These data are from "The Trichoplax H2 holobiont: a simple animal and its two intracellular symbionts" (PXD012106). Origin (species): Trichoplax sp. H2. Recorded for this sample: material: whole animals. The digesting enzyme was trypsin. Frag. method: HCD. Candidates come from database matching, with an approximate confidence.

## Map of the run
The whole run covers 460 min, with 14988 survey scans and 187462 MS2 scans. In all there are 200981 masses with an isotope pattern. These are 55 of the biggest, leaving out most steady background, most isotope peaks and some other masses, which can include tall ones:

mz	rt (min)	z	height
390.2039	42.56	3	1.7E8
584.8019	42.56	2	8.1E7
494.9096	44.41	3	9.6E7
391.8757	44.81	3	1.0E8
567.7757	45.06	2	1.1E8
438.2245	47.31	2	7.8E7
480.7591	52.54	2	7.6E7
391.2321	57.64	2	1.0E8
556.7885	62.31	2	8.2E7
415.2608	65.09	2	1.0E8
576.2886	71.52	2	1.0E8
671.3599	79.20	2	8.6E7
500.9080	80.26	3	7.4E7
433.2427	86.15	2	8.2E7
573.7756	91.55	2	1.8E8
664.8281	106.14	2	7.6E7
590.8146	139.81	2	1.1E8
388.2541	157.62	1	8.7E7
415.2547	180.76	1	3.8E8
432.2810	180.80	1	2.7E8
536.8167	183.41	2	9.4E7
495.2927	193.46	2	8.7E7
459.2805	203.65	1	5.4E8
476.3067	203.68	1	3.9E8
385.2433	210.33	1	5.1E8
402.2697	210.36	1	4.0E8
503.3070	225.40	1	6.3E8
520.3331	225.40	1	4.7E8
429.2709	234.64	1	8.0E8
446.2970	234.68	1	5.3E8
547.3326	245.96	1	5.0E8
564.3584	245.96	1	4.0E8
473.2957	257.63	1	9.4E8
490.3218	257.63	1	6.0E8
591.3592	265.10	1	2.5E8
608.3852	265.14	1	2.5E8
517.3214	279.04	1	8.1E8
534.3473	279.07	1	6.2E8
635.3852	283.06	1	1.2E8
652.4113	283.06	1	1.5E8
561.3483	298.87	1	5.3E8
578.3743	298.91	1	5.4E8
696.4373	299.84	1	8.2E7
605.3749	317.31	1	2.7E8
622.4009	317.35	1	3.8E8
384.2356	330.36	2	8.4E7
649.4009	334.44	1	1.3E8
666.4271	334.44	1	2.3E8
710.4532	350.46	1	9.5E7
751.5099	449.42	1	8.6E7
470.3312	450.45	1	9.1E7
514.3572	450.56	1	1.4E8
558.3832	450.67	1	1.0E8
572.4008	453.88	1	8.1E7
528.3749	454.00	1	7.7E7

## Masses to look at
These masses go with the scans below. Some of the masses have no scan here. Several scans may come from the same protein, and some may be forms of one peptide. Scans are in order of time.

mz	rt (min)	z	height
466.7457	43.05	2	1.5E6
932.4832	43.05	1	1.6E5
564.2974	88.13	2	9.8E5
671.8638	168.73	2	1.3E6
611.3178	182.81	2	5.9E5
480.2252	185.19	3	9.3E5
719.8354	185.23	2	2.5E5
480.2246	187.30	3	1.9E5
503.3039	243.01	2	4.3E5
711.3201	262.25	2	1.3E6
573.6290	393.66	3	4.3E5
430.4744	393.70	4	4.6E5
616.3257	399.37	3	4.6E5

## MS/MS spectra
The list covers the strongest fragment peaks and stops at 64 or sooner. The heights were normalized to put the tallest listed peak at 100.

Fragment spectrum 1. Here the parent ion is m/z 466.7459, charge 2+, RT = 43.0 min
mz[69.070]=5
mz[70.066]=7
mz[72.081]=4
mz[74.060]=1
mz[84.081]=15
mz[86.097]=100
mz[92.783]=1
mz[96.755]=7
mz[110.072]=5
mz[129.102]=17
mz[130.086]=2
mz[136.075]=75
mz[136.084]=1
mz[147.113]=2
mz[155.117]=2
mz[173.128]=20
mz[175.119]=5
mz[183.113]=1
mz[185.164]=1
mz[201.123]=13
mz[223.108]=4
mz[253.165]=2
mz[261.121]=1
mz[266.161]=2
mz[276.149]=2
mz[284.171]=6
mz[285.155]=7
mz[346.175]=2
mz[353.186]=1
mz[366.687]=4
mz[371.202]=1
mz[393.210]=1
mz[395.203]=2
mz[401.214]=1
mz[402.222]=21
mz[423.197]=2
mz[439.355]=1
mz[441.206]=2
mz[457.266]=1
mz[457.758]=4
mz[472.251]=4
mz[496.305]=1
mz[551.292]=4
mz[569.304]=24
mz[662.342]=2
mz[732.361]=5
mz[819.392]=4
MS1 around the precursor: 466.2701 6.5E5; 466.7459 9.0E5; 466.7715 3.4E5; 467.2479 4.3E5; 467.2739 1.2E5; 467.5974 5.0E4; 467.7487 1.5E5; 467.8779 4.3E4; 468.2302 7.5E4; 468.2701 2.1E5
Annotation:
- 147.113: y1
- 284.171: y2
- 371.202: y3
- 472.251: y4
- 569.304: y5
- 285.155: y5^2
- 732.361: y6
- 366.687: y6^2
- 819.392: y7
- 201.123: b2
- 129.102: y1-18
- 130.086: y1-17
- 266.161: y2-18
- 551.292: y5-18
- 276.149: y5-18^2
- 183.113: b2-18
- 346.175: b3-18
- 173.128: a2
- 261.121: YP internal
- 423.197: PTSH internal
- 70.066: imm P
- 74.060: imm T
- 84.081: imm K-17
- 86.097: imm L/I
- 110.072: imm H
- 136.075: imm Y
Matches:
  ISYPTSHK | very high
Protein: Transmembrane protein 35A (TRIADDRAFT_60946, B3S9L1, Trichoplax adhaerens)

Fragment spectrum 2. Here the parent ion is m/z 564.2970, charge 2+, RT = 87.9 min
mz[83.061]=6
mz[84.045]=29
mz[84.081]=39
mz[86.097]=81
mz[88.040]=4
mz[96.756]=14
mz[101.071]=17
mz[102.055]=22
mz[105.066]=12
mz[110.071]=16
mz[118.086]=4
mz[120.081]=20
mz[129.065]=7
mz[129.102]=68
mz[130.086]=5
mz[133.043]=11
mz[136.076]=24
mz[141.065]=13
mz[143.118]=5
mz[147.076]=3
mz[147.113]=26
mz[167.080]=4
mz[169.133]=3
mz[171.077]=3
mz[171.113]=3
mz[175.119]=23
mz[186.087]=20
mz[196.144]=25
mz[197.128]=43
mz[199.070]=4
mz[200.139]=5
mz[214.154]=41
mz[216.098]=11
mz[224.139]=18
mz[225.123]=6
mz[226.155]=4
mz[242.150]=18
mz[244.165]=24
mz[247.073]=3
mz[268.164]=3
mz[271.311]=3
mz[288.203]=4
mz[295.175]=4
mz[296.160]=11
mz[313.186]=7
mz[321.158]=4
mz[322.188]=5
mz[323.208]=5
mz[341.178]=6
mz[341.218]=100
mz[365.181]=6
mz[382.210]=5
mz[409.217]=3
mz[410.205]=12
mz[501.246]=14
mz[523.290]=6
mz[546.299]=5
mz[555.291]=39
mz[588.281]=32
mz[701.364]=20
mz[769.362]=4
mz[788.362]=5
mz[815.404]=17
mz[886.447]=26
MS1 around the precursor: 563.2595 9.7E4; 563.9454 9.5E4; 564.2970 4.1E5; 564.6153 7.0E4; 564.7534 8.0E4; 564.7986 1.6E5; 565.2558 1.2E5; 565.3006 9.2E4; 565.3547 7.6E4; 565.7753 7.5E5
Annotation:
- 147.113: y1
- 244.165: y2
- 341.218: y3
- 501.246: y4
- 588.281: y5
- 701.364: y6
- 815.404: y7
- 886.447: y8
- 242.150: b2
- 313.186: b3
- 129.102: y1-18
- 130.086: y1-17
- 226.155: y2-18
- 323.208: y3-18
- 224.139: b2-18
- 225.123: b2-17
- 295.175: b3-18
- 296.160: b3-17
- 409.217: b4-18
- 410.205: b4-17
- 523.290: b5-17
- 769.362: b7-18
- 101.071: a1
- 214.154: a2
- 555.291: precursor-18^2
- 186.087: AN internal
- 84.045: imm Q-17
- 84.081: imm K-17
- 86.097: imm L/I
- 133.043: imm C(cam)
Matches:
  QLANLSC[Carbamidomethyl]PPK | very high
Protein: Uncharacterized protein (TRIADDRAFT_25185, B3RWR5, Trichoplax adhaerens)

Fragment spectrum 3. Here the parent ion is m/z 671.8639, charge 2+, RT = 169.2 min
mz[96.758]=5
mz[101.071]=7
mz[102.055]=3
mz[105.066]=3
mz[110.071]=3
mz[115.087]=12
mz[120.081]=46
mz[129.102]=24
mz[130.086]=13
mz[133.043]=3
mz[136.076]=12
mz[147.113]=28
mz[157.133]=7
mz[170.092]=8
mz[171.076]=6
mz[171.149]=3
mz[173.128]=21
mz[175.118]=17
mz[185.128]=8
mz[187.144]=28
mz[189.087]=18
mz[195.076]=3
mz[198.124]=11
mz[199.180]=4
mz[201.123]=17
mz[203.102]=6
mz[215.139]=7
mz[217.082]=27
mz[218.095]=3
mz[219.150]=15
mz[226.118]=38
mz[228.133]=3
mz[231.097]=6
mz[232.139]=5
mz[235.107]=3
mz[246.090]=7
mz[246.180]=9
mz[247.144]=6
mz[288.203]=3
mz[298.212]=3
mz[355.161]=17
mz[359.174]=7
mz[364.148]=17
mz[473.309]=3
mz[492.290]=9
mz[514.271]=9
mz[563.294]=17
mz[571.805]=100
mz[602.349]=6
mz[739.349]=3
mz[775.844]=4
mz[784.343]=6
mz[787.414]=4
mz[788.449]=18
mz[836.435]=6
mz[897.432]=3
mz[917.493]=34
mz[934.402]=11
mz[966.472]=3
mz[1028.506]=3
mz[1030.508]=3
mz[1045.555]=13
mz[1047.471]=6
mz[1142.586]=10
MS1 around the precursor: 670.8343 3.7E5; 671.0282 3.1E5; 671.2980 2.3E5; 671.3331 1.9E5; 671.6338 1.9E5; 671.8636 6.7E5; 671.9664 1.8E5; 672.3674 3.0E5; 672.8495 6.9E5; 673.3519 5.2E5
Annotation:
- 147.113: y1
- 246.180: y2
- 473.309: y4
- 602.349: y5
- 788.449: y7
- 917.493: y8
- 1045.555: y9
- 571.805: y10^2
- 201.123: b2
- 129.102: y1-18
- 130.086: y1-17
- 514.271: y9-18^2
- 563.294: y10-17^2
- 173.128: a2
- 355.161: PQE internal
- 101.071: imm Q
- 102.055: imm E
Matches:
  LSPQESVENIVK | very high
Protein: Uncharacterized protein (TRIADDRAFT_25185, B3RWR5, Trichoplax adhaerens)

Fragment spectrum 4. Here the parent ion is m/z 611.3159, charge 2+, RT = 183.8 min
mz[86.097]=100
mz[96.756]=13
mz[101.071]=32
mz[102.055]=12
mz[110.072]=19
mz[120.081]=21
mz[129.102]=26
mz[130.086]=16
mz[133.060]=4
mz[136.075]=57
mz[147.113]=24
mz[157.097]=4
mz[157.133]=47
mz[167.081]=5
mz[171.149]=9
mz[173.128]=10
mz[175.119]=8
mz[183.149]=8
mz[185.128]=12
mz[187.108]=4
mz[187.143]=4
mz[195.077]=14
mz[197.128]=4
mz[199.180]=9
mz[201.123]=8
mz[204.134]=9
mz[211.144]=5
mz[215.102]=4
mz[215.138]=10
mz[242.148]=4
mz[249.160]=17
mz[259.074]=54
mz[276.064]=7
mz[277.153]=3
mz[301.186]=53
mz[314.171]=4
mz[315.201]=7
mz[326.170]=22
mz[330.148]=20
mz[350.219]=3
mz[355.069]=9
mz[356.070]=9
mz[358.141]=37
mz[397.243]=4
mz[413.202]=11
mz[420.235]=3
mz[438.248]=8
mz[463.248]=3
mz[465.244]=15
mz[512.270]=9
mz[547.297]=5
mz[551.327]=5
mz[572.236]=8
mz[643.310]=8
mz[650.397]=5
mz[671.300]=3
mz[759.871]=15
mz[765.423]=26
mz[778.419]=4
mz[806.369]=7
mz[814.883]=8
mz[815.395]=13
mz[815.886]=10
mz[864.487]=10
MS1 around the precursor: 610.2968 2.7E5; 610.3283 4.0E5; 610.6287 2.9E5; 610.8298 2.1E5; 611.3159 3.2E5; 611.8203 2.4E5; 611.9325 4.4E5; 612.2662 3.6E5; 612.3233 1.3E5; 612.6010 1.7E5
Annotation:
- 147.113: y1
- 204.134: y2
- 301.186: y3
- 438.248: y4
- 551.327: y5
- 650.397: y6
- 765.423: y7
- 864.487: y8
- 259.074: b2
- 358.141: b3
- 572.236: b5
- 671.300: b6
- 129.102: y1-18
- 130.086: y1-17
- 187.108: y2-17
- 420.235: y4-18
- 195.077: b2-64
- 330.148: a3
- 643.310: a6
- 215.102: VD internal
- 314.171: VVD internal
- 350.219: VLH internal
- 465.244: DVLH internal
- 86.097: imm L/I
- 101.071: imm Q
- 110.072: imm H
Matches:
  [Gln->pyro-Glu]-QM[Oxidation]VVDVLHPGK | very high
Protein: 40S ribosomal protein S24 (TRIADDRAFT_63155, B3SDG9, Trichoplax adhaerens)

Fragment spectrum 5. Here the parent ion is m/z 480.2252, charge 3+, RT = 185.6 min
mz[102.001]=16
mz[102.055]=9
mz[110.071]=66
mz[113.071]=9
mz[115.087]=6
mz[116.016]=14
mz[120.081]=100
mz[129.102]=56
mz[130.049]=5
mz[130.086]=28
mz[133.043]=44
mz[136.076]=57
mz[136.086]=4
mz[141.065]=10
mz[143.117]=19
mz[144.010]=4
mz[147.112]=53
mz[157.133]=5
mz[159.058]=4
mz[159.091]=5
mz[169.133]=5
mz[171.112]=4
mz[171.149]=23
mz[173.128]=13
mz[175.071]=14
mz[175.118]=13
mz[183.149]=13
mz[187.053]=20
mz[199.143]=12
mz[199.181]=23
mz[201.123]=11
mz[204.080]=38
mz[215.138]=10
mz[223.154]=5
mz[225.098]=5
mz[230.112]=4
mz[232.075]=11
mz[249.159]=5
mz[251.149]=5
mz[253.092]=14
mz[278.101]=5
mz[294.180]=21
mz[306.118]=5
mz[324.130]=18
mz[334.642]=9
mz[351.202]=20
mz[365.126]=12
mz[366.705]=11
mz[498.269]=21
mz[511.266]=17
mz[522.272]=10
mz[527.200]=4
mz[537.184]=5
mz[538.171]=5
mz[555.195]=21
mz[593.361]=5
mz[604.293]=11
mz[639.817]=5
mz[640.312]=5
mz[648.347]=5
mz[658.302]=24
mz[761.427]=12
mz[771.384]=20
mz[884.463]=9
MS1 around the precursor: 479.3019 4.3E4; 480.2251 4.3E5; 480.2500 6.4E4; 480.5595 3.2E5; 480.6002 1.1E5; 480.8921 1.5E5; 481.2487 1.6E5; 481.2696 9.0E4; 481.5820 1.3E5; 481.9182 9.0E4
Annotation:
- 147.112: y1
- 294.180: y2
- 351.202: y3
- 498.269: y4
- 658.302: y5
- 771.384: y6
- 884.463: y7
- 511.266: y8^2
- 604.293: y10^2
- 639.817: y11^2
- 232.075: b2
- 555.195: b5
- 278.101: b5^2
- 334.642: b6^2
- 129.102: y1-18
- 130.086: y1-17
- 537.184: b5-18
- 133.043: a1
- 204.080: a2
- 527.200: a5
- 223.154: HI-28 internal
- 225.098: DH-28 internal
- 251.149: HI internal
- 253.092: DH internal
- 324.130: ADH internal
- 365.126: C[Carbamidomethyl]FG internal
- 110.071: imm H
- 120.081: imm F
Matches:
  C[Carbamidomethyl]AADHIIC[Carbamidomethyl]FGFK | very high
Protein: 40S ribosomal protein S24 (TRIADDRAFT_63155, B3SDG9, Trichoplax adhaerens)

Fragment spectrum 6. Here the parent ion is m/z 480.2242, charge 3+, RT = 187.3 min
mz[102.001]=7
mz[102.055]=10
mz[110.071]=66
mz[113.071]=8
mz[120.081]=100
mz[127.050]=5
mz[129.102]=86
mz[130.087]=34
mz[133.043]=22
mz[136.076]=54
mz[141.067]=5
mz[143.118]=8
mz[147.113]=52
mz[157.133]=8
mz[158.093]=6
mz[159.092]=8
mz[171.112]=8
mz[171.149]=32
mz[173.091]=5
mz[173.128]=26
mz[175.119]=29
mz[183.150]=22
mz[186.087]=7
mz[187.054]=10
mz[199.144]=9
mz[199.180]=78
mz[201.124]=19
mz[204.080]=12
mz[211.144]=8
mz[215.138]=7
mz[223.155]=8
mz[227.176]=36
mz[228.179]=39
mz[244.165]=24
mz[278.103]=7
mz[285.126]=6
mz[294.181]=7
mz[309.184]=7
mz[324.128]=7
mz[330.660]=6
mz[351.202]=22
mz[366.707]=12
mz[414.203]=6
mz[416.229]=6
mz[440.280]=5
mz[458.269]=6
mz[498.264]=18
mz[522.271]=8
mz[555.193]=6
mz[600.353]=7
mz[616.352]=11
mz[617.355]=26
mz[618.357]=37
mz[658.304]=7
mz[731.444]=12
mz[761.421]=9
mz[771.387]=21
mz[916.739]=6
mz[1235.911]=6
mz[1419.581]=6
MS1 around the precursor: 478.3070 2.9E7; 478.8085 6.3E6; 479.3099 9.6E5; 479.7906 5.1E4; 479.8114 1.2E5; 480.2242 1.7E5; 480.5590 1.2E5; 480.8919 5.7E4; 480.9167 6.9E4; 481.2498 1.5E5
Same precursor as scan 5, but 2 min later. Shared peaks include scan 5's b5, b5^2, y1, y2, y3, y5 and y6.
Annotation:
- 147.113: y1
- 294.181: y2
- 351.202: y3
- 658.304: y5
- 771.387: y6
- 555.193: b5
- 278.103: b5^2
- 129.102: y1-18
- 130.087: y1-17
- 133.043: a1
- 204.080: a2
- 324.128: ADH internal
- 110.071: imm H
- 120.081: imm F
Matches:
  C[Carbamidomethyl]AADHIIC[Carbamidomethyl]FGFK | very high
Protein: 40S ribosomal protein S24 (TRIADDRAFT_63155, B3SDG9, Trichoplax adhaerens)

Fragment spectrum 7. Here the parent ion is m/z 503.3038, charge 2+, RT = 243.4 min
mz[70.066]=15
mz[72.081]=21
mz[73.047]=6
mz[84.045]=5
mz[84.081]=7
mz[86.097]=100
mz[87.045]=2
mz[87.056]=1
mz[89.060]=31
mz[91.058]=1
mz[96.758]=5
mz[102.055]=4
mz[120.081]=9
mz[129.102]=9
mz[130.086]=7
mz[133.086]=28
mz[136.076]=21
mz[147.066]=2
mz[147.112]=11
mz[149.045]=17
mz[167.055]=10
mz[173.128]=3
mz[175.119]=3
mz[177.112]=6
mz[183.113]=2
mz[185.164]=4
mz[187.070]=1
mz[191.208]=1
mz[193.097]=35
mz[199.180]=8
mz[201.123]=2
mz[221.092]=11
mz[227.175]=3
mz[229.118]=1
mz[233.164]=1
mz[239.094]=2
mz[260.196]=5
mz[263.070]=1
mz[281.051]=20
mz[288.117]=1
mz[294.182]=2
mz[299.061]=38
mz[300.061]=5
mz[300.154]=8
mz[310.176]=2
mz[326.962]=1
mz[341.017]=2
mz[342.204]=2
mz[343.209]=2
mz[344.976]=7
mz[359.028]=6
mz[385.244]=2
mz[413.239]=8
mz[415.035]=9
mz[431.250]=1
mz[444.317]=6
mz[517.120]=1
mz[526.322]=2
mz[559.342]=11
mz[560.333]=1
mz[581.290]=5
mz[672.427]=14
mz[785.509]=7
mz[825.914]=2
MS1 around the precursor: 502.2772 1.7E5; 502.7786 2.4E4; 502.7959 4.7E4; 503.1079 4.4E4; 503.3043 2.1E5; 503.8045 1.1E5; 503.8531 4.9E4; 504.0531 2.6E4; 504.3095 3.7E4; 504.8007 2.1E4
Annotation:
- 147.112: y1
- 260.196: y2
- 444.317: y4
- 559.342: y5
- 672.427: y6
- 785.509: y7
- 221.092: b2
- 129.102: y1-18
- 130.086: y1-17
- 193.097: a2
- 187.070: DA internal
- 199.180: II-28 internal
- 201.123: ID-28 internal
- 227.175: II internal
- 229.118: ID internal
- 300.154: IDA internal
- 413.239: IIDA internal
- 84.081: imm K-17
- 86.097: imm L/I
- 136.076: imm Y
Matches:
  GYIIDALIK | very high
Protein: glutamine--fructose-6-phosphate transaminase (isomerizing) (TRIADDRAFT_49689, B3RLP7, Trichoplax adhaerens)

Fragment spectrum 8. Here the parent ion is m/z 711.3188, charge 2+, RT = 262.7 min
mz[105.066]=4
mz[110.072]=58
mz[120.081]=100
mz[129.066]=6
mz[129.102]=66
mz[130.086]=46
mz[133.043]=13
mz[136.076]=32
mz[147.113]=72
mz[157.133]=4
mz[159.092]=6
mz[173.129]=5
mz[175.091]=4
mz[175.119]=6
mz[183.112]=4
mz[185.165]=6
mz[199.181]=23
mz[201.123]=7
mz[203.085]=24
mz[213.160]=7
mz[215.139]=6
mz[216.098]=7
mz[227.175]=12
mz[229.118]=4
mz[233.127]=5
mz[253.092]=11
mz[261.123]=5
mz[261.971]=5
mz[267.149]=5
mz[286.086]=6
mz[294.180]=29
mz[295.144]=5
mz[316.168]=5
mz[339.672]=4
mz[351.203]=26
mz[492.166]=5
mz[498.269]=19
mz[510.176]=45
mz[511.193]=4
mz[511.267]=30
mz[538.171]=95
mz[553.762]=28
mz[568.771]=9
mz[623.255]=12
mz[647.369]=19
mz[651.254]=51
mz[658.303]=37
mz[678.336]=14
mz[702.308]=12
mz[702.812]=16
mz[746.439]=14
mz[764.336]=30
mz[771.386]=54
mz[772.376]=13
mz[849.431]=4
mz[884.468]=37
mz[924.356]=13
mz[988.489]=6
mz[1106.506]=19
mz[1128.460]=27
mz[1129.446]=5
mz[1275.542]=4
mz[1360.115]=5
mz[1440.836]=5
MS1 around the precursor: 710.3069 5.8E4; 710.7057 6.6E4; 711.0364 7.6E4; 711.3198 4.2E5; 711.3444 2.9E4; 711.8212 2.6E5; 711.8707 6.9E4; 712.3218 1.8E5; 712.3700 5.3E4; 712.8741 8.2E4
Compared with scan 6, this peptide measures about 17.03 Da lighter. Recurring here: that scan's y1, y2, y3, y5 and y6. Shifted by that mass: scan 6's b5 to 538.171.
Annotation:
- 147.113: y1
- 294.180: y2
- 351.203: y3
- 498.269: y4
- 658.303: y5
- 771.386: y6
- 884.468: y7
- 511.267: y8^2
- 286.086: b3
- 538.171: b5
- 651.254: b6
- 764.336: b7
- 1128.460: b10
- 129.102: y1-18
- 130.086: y1-17
- 510.176: a5
- 702.308: precursor-18^2
- 702.812: precursor-17^2
- 199.181: II-28 internal
- 227.175: II internal
- 253.092: DH internal
- 110.072: imm H
- 120.081: imm F
- 133.043: imm C(cam)
Matches:
  C[Pyro-carbamidomethyl]AADHIIC[Carbamidomethyl]FGFK | moderate
Protein: 40S ribosomal protein S24 (TRIADDRAFT_63155, B3SDG9, Trichoplax adhaerens), if the peptide is right

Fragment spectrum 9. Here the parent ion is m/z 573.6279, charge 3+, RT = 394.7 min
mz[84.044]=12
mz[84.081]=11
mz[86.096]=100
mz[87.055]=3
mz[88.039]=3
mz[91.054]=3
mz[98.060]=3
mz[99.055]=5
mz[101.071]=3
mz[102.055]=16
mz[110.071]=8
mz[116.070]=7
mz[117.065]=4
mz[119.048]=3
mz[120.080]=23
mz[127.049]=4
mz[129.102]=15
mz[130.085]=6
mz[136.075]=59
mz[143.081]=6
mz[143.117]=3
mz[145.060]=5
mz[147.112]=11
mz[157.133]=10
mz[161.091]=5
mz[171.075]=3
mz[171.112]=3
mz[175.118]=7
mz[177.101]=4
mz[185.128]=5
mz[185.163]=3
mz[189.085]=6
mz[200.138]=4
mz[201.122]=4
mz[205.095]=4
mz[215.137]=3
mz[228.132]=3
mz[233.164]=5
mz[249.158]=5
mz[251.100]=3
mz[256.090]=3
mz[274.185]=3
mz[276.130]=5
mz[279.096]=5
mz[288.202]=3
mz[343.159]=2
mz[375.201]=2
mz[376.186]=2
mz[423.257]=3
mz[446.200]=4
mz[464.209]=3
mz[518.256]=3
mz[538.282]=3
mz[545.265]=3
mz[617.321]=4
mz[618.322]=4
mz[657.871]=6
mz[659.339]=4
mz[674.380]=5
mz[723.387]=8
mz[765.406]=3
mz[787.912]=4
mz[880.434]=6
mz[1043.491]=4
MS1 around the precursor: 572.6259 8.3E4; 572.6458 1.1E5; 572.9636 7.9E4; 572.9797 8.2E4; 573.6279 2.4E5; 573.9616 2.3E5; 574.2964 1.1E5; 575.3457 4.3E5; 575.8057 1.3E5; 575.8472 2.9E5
Annotation:
- 147.112: y1
- 423.257: y3
- 538.282: y4
- 765.406: y6
- 880.434: y7
- 1043.491: y8
- 189.085: b2
- 464.209: b5
- 129.102: y1-18
- 130.085: y1-17
- 171.075: b2-18
- 446.200: b5-18
- 545.265: b6-18
- 161.091: a2
- 143.117: AV-28 internal
- 171.112: AV internal
- 177.101: GF-28 internal
- 200.138: NL-28 internal
- 205.095: GF internal
- 228.132: NL internal
- 251.100: YD-28 internal
- 276.130: GFA internal
- 279.096: YD internal
- 343.159: DNL internal
- 375.201: GFAV internal
- 84.081: imm K-17
- 86.096: imm L/I
- 87.055: imm N
- 88.039: imm D
- 120.080: imm F
- 136.075: imm Y
Matches:
  STGFAVIYDNLDYLK | very high
Protein: 40S ribosomal protein S24 (TRIADDRAFT_63155, B3SDG9, Trichoplax adhaerens)

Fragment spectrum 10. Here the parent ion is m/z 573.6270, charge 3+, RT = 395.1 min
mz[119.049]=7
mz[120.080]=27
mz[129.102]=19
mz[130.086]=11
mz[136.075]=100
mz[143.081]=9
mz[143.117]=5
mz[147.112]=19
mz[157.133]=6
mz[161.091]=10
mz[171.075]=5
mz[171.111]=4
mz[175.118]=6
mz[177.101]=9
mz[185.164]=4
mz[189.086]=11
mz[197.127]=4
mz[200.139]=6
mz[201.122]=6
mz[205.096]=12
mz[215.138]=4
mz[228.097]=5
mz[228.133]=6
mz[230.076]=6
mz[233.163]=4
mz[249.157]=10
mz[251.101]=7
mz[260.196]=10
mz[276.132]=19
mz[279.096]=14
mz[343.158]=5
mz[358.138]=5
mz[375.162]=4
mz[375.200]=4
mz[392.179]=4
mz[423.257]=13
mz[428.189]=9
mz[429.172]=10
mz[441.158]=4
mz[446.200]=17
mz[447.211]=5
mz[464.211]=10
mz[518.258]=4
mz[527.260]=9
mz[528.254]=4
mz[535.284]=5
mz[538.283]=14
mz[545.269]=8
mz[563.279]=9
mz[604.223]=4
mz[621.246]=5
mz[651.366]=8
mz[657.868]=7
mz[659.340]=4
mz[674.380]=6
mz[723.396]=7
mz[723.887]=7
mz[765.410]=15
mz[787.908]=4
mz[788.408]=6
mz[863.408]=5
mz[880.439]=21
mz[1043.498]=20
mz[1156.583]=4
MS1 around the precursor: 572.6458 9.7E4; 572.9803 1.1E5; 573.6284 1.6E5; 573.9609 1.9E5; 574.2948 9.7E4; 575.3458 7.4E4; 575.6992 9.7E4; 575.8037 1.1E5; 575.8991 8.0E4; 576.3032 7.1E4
Same precursor as scan 9 and at about the same time. Recurring here: that scan's b2, b5, y1, y3, y4, y6, y7 and y8.
Annotation:
- 147.112: y1
- 260.196: y2
- 423.257: y3
- 538.283: y4
- 651.366: y5
- 765.410: y6
- 880.439: y7
- 1043.498: y8
- 1156.583: y9
- 189.086: b2
- 464.211: b5
- 563.279: b6
- 129.102: y1-18
- 130.086: y1-17
- 863.408: y7-17
- 171.075: b2-18
- 228.097: b3-18
- 375.162: b4-18
- 446.200: b5-18
- 545.269: b6-18
- 161.091: a2
- 535.284: a6
- 143.117: AV-28 internal
- 171.111: AV internal
- 177.101: GF-28 internal
- 200.139: NL-28 internal
- 205.096: GF internal
- 228.133: NL internal
- 230.076: DN internal
- 251.101: YD-28 internal
- 276.132: GFA internal
- 279.096: YD internal
- 343.158: DNL internal
- 375.200: GFAV internal
- 392.179: IYD internal
- 120.080: imm F
- 136.075: imm Y
Matches:
  STGFAVIYDNLDYLK | very high
Protein: 40S ribosomal protein S24 (TRIADDRAFT_63155, B3SDG9, Trichoplax adhaerens)

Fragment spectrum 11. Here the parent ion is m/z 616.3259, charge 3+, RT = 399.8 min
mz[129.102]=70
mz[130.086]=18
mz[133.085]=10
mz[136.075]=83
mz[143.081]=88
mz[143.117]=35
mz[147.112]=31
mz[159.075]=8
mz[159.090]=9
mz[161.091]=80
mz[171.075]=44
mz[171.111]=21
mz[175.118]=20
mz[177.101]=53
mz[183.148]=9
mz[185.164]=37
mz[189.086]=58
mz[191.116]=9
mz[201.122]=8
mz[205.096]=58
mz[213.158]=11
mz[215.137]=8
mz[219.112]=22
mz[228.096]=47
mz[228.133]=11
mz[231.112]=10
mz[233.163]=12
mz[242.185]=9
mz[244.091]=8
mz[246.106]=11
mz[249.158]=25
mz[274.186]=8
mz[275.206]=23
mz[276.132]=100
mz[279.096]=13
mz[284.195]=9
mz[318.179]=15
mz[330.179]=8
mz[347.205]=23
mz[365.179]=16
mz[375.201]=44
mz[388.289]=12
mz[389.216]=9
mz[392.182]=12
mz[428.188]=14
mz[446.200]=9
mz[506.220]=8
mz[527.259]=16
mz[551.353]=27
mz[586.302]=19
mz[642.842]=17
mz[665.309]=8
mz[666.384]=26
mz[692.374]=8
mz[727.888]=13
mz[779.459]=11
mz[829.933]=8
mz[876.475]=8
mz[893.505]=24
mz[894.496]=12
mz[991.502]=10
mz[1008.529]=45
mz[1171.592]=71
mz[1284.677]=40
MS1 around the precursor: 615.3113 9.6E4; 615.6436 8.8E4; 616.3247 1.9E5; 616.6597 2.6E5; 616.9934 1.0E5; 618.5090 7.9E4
Against scan 9, this peptide measures about 128.09 Da heavier. Shared peaks include scan 9's b2 and y1. Shifted by that mass: that scan's y3 to 551.353 (y4 here), y4 to 666.384 (y5 here), y6 to 893.505 (y7 here), y7 to 1008.529 (y8 here), y8 to 1171.592 (y9 here).
Annotation:
- 147.112: y1
- 275.206: y2
- 388.289: y3
- 551.353: y4
- 666.384: y5
- 779.459: y6
- 893.505: y7
- 1008.529: y8
- 1171.592: y9
- 586.302: y9^2
- 1284.677: y10
- 642.842: y10^2
- 692.374: y11^2
- 727.888: y12^2
- 829.933: y14^2
- 189.086: b2
- 246.106: b3
- 129.102: y1-18
- 130.086: y1-17
- 876.475: y7-17
- 991.502: y8-17
- 171.075: b2-18
- 228.096: b3-18
- 446.200: b5-18
- 161.091: a2
- 143.117: AV-28 internal
- 159.075: TG internal
- 171.111: AV internal
- 177.101: GF-28 internal
- 185.164: VI-28 internal
- 191.116: FA-28 internal
- 205.096: GF internal
- 213.158: VI internal
- 219.112: FA internal
- 228.133: NL internal
- 242.185: LK internal
- 276.132: GFA internal
- 279.096: YD internal
- 284.195: AVI internal
- 318.179: FAV internal
- 375.201: GFAV internal
- 392.182: IYD internal
- 506.220: IYDN internal
- 136.075: imm Y
Matches:
  STGFAVIYDNLDYLKK | very high
Protein: 40S ribosomal protein S24 (TRIADDRAFT_63155, B3SDG9, Trichoplax adhaerens)

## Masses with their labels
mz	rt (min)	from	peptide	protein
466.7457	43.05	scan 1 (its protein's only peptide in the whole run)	ISYPTSHK	Transmembrane protein 35A (B3S9L1) (rests on one peptide)
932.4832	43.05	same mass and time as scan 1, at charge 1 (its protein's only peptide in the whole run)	ISYPTSHK	Transmembrane protein 35A (B3S9L1) (rests on one peptide)
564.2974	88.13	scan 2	QLANLSC[Carbamidomethyl]PPK	Uncharacterized protein (B3RWR5)
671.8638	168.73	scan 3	LSPQESVENIVK	Uncharacterized protein (B3RWR5)
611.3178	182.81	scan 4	[Gln->pyro-Glu]-QM[Oxidation]VVDVLHPGK	40S ribosomal protein S24 (B3SDG9)
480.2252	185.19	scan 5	C[Carbamidomethyl]AADHIIC[Carbamidomethyl]FGFK	40S ribosomal protein S24 (B3SDG9)
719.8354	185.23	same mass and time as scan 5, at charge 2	C[Carbamidomethyl]AADHIIC[Carbamidomethyl]FGFK	40S ribosomal protein S24 (B3SDG9)
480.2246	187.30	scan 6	C[Carbamidomethyl]AADHIIC[Carbamidomethyl]FGFK	40S ribosomal protein S24 (B3SDG9)
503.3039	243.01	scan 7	GYIIDALIK	glutamine--fructose-6-phosphate transaminase (isomerizing) (B3RLP7)
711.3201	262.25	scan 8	C[Pyro-carbamidomethyl]AADHIIC[Carbamidomethyl]FGFK (uncertain)	40S ribosomal protein S24 (B3SDG9), if the peptide is right
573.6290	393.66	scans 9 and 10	STGFAVIYDNLDYLK	40S ribosomal protein S24 (B3SDG9)
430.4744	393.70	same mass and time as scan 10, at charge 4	STGFAVIYDNLDYLK	40S ribosomal protein S24 (B3SDG9)
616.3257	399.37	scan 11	STGFAVIYDNLDYLKK	40S ribosomal protein S24 (B3SDG9)

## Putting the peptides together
- Scans 2 and 3: 2 peptides of Uncharacterized protein (TRIADDRAFT_25185, B3RWR5, Trichoplax adhaerens). These scans cover residues 24-33 and 213-224 of its 247 residues.
- Scans 4, 5, 6, 9, 10 and 11: 4 peptides of 40S ribosomal protein S24 (TRIADDRAFT_63155, B3SDG9, Trichoplax adhaerens). These scans cover residues 23-33, 51-62 and 70-85 of its 132 residues. Scan 8 may belong here too.